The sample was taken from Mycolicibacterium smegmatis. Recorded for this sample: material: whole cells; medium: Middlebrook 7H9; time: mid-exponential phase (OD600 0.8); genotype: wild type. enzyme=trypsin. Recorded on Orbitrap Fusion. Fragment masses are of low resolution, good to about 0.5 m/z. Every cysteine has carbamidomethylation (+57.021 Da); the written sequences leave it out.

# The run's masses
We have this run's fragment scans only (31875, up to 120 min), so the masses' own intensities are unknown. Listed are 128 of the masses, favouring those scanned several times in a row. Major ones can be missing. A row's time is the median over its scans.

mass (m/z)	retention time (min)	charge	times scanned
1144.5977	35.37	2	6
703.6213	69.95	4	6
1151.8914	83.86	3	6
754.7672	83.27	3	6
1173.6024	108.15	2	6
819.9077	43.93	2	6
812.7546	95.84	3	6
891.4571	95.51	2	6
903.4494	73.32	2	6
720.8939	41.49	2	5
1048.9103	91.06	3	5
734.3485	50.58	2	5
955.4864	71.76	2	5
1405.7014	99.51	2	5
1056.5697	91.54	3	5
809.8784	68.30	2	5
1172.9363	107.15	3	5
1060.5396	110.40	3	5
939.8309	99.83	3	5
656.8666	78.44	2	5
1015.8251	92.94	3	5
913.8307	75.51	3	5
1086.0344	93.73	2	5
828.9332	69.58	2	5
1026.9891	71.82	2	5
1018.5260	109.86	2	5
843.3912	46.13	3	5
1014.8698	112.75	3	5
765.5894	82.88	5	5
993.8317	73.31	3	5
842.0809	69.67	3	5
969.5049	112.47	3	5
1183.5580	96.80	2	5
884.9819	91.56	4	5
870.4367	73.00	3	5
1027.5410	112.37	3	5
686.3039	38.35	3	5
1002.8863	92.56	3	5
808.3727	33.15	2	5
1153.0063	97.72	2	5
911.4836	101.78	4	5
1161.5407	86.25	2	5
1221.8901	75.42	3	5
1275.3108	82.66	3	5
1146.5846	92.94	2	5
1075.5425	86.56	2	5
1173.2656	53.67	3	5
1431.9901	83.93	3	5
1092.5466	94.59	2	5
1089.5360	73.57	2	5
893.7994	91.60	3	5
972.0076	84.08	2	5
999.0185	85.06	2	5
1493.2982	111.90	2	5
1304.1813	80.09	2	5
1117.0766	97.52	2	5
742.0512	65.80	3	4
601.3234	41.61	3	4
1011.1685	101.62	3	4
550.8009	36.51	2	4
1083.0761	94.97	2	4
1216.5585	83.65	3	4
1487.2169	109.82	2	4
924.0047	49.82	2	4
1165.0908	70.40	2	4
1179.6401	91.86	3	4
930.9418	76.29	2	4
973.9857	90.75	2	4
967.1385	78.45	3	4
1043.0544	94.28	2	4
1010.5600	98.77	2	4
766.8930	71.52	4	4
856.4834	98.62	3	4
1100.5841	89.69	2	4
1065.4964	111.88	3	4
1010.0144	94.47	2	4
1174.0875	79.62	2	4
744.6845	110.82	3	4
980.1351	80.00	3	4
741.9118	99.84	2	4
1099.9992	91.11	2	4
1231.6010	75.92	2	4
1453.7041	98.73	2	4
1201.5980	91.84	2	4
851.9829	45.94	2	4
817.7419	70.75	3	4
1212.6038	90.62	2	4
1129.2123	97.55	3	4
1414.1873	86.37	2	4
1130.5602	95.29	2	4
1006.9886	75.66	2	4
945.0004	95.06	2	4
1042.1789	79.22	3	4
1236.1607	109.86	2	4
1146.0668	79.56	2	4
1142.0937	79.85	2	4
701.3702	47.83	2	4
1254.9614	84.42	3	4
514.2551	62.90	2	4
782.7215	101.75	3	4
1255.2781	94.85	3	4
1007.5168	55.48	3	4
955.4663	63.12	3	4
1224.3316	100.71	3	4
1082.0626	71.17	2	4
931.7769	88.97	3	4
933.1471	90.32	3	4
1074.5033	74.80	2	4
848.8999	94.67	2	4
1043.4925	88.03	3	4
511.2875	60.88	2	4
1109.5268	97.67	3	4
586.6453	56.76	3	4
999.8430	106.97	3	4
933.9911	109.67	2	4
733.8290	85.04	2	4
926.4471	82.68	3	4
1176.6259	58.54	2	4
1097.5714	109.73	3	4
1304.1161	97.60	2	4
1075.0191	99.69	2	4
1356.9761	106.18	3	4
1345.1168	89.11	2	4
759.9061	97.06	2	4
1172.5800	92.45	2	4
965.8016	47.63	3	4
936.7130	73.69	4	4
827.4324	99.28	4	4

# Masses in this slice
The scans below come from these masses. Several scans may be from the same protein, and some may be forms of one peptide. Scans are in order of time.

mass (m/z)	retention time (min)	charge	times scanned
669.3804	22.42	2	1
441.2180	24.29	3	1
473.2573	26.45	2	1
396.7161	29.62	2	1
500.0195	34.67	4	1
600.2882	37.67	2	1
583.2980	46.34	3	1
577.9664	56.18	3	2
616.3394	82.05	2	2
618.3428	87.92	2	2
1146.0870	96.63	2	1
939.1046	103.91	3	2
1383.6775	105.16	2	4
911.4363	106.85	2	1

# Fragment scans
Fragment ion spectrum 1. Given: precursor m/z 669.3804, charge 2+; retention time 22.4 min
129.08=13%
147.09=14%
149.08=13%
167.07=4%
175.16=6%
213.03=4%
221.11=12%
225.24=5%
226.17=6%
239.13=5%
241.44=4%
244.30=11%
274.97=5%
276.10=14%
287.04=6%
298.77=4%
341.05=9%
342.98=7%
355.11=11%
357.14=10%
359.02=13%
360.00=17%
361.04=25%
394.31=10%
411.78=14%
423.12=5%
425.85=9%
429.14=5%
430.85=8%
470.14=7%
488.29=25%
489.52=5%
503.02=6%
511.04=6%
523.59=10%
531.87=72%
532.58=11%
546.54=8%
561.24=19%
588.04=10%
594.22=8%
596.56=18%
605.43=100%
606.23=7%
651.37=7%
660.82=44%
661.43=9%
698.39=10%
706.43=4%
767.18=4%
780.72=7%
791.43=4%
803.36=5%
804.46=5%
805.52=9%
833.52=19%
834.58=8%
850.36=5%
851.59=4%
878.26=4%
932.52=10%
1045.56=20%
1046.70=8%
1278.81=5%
Candidate peptides:
- RVVREPIPDEK (very high, 99%)
Annotation: a1 or y1-H2O (129.08), y1 (147.09), b2-NH3 (239.13), y2 (276.10), b3 (355.11), b7^2 (425.85), y4-H2O (470.14), y4 (488.29), b9^2 (531.87), b10^2 (596.56), precursor-H2O^2 (660.82), y6 (698.39), b7-NH3 (833.52), b7-NH3 isotope (834.58), b7 (850.36), b9-NH3 (1045.56), b9-NH3 isotope (1046.70)

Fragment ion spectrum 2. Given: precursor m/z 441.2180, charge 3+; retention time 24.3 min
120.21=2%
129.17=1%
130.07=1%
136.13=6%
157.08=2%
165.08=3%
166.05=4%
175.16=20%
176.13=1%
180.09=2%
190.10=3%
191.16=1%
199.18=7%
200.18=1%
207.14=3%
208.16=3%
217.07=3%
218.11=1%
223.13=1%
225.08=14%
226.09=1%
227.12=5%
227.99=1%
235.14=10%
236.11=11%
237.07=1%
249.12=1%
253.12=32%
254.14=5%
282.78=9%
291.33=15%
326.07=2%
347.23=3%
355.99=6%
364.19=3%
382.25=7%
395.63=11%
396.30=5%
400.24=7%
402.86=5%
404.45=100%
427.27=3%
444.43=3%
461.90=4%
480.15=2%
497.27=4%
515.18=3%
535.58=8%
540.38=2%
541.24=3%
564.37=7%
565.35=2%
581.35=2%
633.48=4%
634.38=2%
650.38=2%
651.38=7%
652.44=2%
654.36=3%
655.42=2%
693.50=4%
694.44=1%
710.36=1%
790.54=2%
Candidate peptides:
- DHFDPEHLRR (very high, 99%)
Annotation: immonium F (120.21), y1 (175.16), a2 (225.08), b2-H2O (235.14), b2-NH3 (236.11), b2 (253.12), y4^2 (291.33), b3-H2O (382.25), y6-H2O^2 or y6-NH3^2 (395.63), b3 (400.24), y6^2 (404.45), y3-NH3 (427.27), y3 (444.43), y7^2 (461.90), b4-H2O (497.27), b4 (515.18), y4-NH3 (564.37), y4-NH3 isotope (565.35)

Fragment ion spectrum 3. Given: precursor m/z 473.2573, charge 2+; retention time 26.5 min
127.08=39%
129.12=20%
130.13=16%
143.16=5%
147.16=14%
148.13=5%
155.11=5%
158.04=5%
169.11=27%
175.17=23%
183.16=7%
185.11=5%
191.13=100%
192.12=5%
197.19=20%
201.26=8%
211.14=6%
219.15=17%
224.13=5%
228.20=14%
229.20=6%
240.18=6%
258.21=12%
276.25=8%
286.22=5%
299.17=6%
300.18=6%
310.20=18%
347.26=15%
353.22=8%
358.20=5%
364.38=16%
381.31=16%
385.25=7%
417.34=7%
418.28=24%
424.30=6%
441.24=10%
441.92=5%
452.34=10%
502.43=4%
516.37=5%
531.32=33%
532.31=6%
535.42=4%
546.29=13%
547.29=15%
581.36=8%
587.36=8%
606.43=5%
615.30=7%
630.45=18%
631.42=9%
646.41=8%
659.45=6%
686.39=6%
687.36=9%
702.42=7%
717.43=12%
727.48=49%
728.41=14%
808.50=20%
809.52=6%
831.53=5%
Candidate peptides:
- M[Oxidation]APVLAAEK (very high, 99%)
Annotation: y1-H2O (129.12), y1 (147.16), a2 (191.13), b2 (219.15), y2-H2O (258.21), y2 (276.25), y3 (347.26), y7^2 (364.38), y4 (418.28), y5 (531.32), y5 isotope (532.31), b6-H2O (581.36), y6 (630.45), y6 isotope (631.42), y7 (727.48), y7 isotope (728.41)

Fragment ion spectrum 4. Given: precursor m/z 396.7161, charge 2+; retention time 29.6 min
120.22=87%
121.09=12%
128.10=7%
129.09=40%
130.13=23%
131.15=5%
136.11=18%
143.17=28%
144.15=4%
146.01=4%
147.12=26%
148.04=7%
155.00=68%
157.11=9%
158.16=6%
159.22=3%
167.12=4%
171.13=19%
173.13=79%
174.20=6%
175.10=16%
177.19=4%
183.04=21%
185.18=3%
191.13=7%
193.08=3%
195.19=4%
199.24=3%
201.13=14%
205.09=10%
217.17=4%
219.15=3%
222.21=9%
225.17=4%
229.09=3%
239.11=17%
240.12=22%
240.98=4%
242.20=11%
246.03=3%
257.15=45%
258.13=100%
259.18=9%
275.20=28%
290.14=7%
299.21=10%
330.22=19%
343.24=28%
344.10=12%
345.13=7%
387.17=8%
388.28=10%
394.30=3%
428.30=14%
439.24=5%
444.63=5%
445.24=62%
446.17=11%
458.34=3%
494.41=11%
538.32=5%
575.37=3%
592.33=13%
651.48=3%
Candidate peptides:
- EAFGIQK (very high, 99%)
Annotation: immonium F (120.22), y1-H2O (129.09), y1 (147.12), a2 (173.13), b2-H2O (183.04), b2 (201.13), y2-H2O (257.15), y2-NH3 (258.13), y2 (275.20), b3-H2O (330.22), b4-H2O (387.17), y3 (388.28), y4-NH3 (428.30), y4 (445.24), y4 isotope (446.17), y5-NH3 (575.37), y5 (592.33)

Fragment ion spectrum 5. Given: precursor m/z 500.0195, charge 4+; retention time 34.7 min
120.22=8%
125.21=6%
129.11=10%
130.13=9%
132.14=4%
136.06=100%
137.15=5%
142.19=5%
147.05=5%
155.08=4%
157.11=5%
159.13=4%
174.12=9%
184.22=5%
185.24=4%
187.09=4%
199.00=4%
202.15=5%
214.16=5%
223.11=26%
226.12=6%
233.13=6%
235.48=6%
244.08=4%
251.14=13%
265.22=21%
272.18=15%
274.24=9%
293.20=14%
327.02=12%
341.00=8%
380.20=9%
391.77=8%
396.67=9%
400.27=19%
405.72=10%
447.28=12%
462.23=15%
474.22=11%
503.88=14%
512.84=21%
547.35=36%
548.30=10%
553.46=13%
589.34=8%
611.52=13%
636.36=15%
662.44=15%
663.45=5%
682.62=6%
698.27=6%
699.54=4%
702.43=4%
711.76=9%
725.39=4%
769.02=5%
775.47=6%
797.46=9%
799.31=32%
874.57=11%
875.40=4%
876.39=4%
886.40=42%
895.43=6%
Candidate peptides:
- LTGRDHNETVVLDFPKR (very high, 99%)
Annotation: immonium F (120.22), y1-H2O (157.11), a2 (187.09), a3 (244.08), b3 (272.18), y4^2 (274.24), b6^2 (341.00), y3 (400.27), b8^2 (462.23), b9-H2O^2 (503.88), b9^2 (512.84), y4 (547.35), y4 isotope (548.30), b10-H2O^2 (553.46), y5 (662.44), y5 isotope (663.45), y6 (775.47), b14^2 (799.31), y7 (874.57), y7 isotope (875.40)

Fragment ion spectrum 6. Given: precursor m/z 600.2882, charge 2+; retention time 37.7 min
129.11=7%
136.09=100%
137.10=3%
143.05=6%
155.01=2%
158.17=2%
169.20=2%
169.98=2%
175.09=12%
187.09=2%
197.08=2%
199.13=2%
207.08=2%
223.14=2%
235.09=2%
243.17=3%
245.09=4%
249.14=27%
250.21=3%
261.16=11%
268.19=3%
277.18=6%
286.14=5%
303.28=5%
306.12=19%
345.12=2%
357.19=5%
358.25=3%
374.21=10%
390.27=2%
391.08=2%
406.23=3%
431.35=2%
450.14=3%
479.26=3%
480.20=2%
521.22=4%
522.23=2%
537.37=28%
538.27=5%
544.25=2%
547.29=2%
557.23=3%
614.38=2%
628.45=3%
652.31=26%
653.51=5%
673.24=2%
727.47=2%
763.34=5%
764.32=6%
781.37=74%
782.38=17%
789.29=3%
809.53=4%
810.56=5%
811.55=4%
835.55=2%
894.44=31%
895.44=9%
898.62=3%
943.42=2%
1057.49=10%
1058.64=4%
Candidate peptides:
- AAYIEDYAQR (very high, 99%)
Annotation: immonium Y (136.09), b2 (143.05), y1-NH3 (158.17), y1 (175.09), y2-NH3 (286.14), y2 (303.28), b3 (306.12), y3-NH3 (357.19), y3 (374.21), y4 (537.37), y4 isotope (538.27), y5 (652.31), y6-H2O (763.34), y6-NH3 (764.32), y6 (781.37), y6 isotope (782.38), y7 (894.44), y7 isotope (895.44), y8 (1057.49), y8 isotope (1058.64)

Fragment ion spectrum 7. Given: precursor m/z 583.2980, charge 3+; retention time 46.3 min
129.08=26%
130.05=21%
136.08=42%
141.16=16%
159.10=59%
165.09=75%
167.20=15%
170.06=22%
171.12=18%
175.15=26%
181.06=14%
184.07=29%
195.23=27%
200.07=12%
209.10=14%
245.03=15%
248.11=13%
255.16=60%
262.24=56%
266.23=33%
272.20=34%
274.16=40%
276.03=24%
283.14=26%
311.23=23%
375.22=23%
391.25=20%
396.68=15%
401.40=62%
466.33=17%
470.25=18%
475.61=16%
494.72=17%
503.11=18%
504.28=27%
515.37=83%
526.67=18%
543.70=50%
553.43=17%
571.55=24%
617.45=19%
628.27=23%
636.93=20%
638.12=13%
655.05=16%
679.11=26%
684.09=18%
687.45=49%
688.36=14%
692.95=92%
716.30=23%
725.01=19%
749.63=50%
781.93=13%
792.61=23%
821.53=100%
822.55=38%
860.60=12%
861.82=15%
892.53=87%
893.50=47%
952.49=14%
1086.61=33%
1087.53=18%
Candidate peptides:
- M[Oxidation]QVTSVGHAGFLIESR (very high, 99%)
Annotation: y1 (175.15), a2 (248.11), y2 (262.24), b2 (276.03), b3 (375.22), y3 (391.25), y4 (504.28), y9^2 (515.37), y10^2 (543.70), y5 (617.45), y12^2 (636.93), y13^2 (687.45), y7 (821.53), y7 isotope (822.55), y8 (892.53), y8 isotope (893.50), y10 (1086.61), y10 isotope (1087.53)

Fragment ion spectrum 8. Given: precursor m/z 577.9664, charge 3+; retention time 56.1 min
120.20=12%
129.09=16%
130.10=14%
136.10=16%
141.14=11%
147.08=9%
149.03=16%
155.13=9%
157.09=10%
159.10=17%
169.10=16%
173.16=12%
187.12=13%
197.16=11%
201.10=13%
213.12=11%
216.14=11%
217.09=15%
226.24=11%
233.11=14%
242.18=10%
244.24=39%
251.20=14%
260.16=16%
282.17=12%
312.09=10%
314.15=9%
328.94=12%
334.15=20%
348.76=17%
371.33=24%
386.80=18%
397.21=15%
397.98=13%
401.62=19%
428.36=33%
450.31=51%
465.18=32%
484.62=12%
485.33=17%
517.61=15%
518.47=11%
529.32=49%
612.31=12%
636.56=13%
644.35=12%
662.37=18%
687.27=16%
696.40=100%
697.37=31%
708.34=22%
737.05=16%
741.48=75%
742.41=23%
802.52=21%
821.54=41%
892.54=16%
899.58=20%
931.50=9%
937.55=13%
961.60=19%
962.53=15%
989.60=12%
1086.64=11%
Compared with scan 7, the neutral mass is about 15.99 Da lighter. Shared peaks include that scan's y7, y8, y10 and y13^2. Moved by the same mass: scan 7's b2 to 260.16.
Candidate peptides:
- MQVTSVGHAGFLIESR (high, 90%)
Annotation: immonium F (120.20), y1-H2O (157.09), b2-H2O (242.18), b2 (260.16), b10^2 (484.62), b5-H2O (529.32), y13^2 (687.27), y14^2 (737.05), y7 (821.54), y8 (892.54), y10 (1086.64)

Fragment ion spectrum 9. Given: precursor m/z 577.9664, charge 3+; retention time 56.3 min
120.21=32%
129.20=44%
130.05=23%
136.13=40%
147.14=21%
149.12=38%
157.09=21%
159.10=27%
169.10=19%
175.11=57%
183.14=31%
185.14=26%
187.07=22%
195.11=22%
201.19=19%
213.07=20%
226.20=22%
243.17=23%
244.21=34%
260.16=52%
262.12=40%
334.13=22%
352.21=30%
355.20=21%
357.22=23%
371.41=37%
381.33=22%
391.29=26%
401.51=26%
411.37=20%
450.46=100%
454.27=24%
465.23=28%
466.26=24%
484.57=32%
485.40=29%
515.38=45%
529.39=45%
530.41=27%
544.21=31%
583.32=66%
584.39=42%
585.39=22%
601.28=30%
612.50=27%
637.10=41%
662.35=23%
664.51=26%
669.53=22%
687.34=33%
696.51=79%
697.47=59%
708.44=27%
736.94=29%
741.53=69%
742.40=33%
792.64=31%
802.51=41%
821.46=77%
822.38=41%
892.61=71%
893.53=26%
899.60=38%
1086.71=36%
Same precursor as scan 8 and at about the same time. The peaks in common include that scan's b2, b10^2, y7, y8, y10, y13^2 and y14^2.
Candidate peptides:
- MQVTSVGHAGFLIESR (very high, 99%)
Annotation: immonium F (120.21), y1-H2O (157.09), y1 (175.11), b2-NH3 (243.17), b2 (260.16), y2 (262.12), b7^2 (352.21), y3 (391.29), y7^2 (411.37), b10^2 (484.57), y9^2 (515.38), y10^2 (544.21), y12^2 (637.10), b13-H2O^2 (662.35), y13^2 (687.34), y14^2 (736.94), y7 (821.46), y7 isotope (822.38), y8 (892.61), y8 isotope (893.53), y10 (1086.71)

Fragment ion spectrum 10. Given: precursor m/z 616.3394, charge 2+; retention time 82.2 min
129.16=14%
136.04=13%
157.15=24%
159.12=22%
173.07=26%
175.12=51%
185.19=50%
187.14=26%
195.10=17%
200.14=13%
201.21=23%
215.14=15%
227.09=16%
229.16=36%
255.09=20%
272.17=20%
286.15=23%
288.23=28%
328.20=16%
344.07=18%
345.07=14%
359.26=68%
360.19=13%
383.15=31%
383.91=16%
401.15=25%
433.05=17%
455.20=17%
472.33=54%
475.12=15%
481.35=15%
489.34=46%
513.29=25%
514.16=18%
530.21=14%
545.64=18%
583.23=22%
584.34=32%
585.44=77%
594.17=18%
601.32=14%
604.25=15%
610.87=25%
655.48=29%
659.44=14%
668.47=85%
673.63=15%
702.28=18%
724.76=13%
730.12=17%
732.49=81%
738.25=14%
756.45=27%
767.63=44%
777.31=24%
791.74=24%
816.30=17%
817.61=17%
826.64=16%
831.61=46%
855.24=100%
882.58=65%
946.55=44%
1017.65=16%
Candidate peptides:
- GDLDVM[Oxidation]IIALR (very high, 99%)
Annotation: y1-H2O (157.15), b2 (173.07), y1 (175.12), b3 (286.15), y2 (288.23), y3 (359.26), y3 isotope (360.19), b4-H2O (383.15), b4 (401.15), y4 (472.33), y5 (585.44), y6 (732.49), y7 (831.61), y8 (946.55)

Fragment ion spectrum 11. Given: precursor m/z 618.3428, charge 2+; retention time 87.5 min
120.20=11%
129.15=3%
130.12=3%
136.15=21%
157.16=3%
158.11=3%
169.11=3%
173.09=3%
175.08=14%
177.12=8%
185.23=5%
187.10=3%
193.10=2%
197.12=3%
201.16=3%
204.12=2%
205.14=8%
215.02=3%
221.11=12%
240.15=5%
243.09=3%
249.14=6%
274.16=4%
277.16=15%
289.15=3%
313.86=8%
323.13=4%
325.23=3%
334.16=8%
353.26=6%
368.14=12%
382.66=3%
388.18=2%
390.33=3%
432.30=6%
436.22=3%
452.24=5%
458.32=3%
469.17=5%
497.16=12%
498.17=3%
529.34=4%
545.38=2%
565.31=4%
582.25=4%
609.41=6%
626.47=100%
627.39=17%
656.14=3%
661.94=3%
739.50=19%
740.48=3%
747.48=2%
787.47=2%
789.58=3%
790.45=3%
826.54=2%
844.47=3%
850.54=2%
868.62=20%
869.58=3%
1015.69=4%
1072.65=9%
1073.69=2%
Candidate peptides:
- YGFEIPAALVR (very high, 99%)
Annotation: immonium F (120.20), y1-H2O (157.16), y1 (175.08), a2 (193.10), b2 (221.11), y2 (274.16), y6^2 (313.86), b3 (368.14), y4 (458.32), a4 (469.17), b4 (497.16), b4 isotope (498.17), y5 (529.34), y6 (626.47), y6 isotope (627.39), y7 (739.50), y7 isotope (740.48), y8-H2O (850.54), y8 (868.62), y8 isotope (869.58), y9 (1015.69), y10 (1072.65), y10 isotope (1073.69)

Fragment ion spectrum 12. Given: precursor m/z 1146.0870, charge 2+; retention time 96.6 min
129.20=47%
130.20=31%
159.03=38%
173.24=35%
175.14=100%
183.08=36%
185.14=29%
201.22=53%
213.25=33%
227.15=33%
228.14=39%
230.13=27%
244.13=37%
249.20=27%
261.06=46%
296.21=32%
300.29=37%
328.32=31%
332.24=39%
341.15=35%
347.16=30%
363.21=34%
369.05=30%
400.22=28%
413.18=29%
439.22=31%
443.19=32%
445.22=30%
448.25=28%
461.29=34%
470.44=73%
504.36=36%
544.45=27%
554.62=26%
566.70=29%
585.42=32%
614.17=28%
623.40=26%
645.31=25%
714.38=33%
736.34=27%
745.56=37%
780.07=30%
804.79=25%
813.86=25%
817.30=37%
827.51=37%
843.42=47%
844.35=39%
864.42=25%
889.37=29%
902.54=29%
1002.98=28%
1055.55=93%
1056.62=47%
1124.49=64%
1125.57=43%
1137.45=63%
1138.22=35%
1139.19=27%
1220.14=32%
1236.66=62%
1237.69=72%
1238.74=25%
Candidate peptides:
- TVLRDEEPDWVNTIFLSTR (very high, 99%)
Annotation: immonium W (159.03), a2 (173.24), y1 (175.14), b2 (201.22), b3-H2O (296.21), y3 (363.21), b4 (470.44), b5 (585.42), y5 (623.40), b6 (714.38), y6 (736.34), b7 (843.42), y15-H2O^2 (902.54), b9 (1055.55), b9 isotope (1056.62), precursor-H2O^2 (1137.45), y10 (1236.66)

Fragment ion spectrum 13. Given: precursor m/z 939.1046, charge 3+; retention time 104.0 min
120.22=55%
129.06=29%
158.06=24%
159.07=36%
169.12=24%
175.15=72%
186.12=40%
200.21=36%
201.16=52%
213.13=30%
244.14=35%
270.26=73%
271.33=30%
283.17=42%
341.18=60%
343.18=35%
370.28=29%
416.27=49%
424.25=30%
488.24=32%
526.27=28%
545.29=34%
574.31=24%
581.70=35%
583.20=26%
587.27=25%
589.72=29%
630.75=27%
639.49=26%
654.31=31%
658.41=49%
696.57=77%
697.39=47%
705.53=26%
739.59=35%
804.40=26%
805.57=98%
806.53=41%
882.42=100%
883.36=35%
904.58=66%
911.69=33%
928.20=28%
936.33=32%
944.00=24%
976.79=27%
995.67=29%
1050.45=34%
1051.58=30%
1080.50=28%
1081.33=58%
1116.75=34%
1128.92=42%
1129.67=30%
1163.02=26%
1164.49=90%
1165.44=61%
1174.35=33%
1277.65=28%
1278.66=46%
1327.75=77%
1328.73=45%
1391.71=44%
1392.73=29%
Candidate peptides:
- DLNDDHGDPANIFPDQM[Oxidation]VFLEQLR (very high, 99%)
Annotation: immonium F (120.22), y1-NH3 (158.06), y1 (175.15), a2 (201.16), y2-H2O (270.26), b3 (343.18), y3 (416.27), y4 (545.29), b11^2 (583.20), b12-NH3^2 or b12-H2O^2 (630.75), b12^2 (639.49), y5 (658.41), y11^2 (696.57), y6 (805.57), y6 isotope (806.53), b8 (882.42), b8 isotope (883.36), y7 (904.58), b10 (1050.45), y8 (1051.58), b11 (1164.49), b11 isotope (1165.44), b12 or y10-NH3 (1277.65), y11 (1391.71), y11 isotope (1392.73)

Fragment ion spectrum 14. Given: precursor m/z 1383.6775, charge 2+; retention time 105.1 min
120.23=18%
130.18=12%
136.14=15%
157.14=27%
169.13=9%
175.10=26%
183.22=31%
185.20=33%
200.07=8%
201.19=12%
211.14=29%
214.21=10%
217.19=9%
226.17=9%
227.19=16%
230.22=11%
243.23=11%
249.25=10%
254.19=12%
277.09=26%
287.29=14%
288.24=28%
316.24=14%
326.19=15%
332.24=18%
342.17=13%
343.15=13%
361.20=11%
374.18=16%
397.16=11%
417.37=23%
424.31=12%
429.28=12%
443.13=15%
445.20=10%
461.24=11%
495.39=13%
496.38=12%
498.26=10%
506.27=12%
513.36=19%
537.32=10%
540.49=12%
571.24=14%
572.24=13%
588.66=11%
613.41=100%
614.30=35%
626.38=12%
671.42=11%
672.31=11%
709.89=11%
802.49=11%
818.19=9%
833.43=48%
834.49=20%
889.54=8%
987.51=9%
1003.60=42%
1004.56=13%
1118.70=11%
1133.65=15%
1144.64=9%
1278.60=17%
Candidate peptides:
- ALFEPIMTQTDQICDGIGYPVELR (very high, 99%)
Annotation: immonium F (120.23), immonium Y (136.14), a2 or y1-H2O (157.14), y1 (175.10), b2 (185.20), y2 (288.24), b3 (332.24), y3 (417.37), b4 (461.24), y5 (613.41), y5 isotope (614.30), b6 (671.42), b7 (802.49), y14^2 (818.19), y7 (833.43), y7 isotope (834.49), y9 (1003.60), y9 isotope (1004.56), y10 (1118.70), y11 (1278.60)

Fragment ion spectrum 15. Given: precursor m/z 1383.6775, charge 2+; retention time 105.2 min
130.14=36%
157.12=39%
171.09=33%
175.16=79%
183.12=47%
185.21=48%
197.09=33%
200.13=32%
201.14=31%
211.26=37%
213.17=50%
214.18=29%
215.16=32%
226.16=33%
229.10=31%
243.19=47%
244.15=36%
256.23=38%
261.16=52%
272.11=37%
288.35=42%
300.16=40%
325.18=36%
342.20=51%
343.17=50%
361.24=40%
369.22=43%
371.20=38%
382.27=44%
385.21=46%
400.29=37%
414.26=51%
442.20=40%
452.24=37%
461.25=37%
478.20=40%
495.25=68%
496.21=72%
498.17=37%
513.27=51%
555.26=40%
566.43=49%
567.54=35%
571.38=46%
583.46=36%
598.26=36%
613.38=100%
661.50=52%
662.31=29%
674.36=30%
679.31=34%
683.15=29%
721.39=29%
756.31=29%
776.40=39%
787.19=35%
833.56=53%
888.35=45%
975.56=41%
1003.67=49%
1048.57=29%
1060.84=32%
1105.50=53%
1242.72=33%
Same precursor as scan 14 and at about the same time. Recurring here: that scan's b2, b4, y1, y2, y5, y7 and y9.
Candidate peptides:
- ALFEPIMTQTDQICDGIGYPVELR (high, 90%)
Annotation: a2 or y1-H2O (157.12), y1 (175.16), b2 (185.21), y2 (288.35), b4 (461.25), y5 (613.38), y6 (776.40), y7 (833.56), y9 (1003.67), y18^2 (1048.57)

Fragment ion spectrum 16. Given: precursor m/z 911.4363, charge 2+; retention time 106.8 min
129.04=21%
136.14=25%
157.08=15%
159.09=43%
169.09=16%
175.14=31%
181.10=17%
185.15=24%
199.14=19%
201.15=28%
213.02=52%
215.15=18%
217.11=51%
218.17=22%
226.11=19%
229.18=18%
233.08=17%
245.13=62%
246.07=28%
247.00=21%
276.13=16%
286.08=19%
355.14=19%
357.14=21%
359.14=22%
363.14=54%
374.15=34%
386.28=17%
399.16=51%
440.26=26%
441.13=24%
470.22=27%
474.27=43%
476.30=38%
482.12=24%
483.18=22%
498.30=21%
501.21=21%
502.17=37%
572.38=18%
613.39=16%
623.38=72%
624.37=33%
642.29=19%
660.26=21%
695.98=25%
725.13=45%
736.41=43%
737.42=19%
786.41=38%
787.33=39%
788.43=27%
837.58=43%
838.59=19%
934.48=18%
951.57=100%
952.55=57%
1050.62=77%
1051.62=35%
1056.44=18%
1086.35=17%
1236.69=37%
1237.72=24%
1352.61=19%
Compared with scan 12, the neutral mass is about 469.30 Da lighter. Recurring here: scan 12's y1, y3, y5, y6 and y10. Moved by the same mass: that scan's b6 to 245.13 (b2 here), b7 to 374.15 (b3 here).
Candidate peptides:
- DEEPDWVNTIFLSTR (very high, 99%)
Annotation: y1-H2O (157.08), immonium W (159.09), y1 (175.14), a2 (217.11), b2 (245.13), y2 (276.13), b3-NH3 (357.14), y3 (363.14), b3 (374.15), y4 (476.30), y5 (623.38), y5 isotope (624.37), y12^2 (725.13), y6 (736.41), y6 isotope (737.42), y7 (837.58), y7 isotope (838.59), y8-NH3 (934.48), y8 (951.57), y8 isotope (952.55), y9 (1050.62), y9 isotope (1051.62), b9 (1086.35), y10 (1236.69), y10 isotope (1237.72)

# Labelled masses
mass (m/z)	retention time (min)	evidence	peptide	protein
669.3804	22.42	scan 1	RVVREPIPDEK	MSMEG_6410
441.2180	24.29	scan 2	DHFDPEHLRR	MSMEG_6410
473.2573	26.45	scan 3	M[Oxidation]APVLAAEK	MSMEG_6410
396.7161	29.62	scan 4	EAFGIQK	MSMEG_6410
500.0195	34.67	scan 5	LTGRDHNETVVLDFPKR	MSMEG_6410
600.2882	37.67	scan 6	AAYIEDYAQR	MSMEG_6410
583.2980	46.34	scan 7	M[Oxidation]QVTSVGHAGFLIESR	MSMEG_6410
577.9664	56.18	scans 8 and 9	MQVTSVGHAGFLIESR	MSMEG_6410
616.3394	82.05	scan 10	GDLDVM[Oxidation]IIALR	MSMEG_6410
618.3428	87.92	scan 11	YGFEIPAALVR	MSMEG_6410
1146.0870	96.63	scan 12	TVLRDEEPDWVNTIFLSTR	MSMEG_6410
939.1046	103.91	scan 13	DLNDDHGDPANIFPDQM[Oxidation]VFLEQLR	MSMEG_6410
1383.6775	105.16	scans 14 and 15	ALFEPIMTQTDQICDGIGYPVELR	MSMEG_6410
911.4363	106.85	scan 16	DEEPDWVNTIFLSTR	MSMEG_6410

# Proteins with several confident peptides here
- Scans 1, 2, 3, 4, 5, 6, 7, 8, 9, 10, 11, 12, 13, 14, 15 and 16: 13 peptides of Putative Rieske 2Fe-2S iron-sulfur protein MSMEG_6410/MSMEI_6242 (MSMEG_6410, A0R635). These scans cover residues 1-16, 62-71, 117-127, 194-200, 236-259, 301-319, 336-386 and 389-418 of its 518 residues.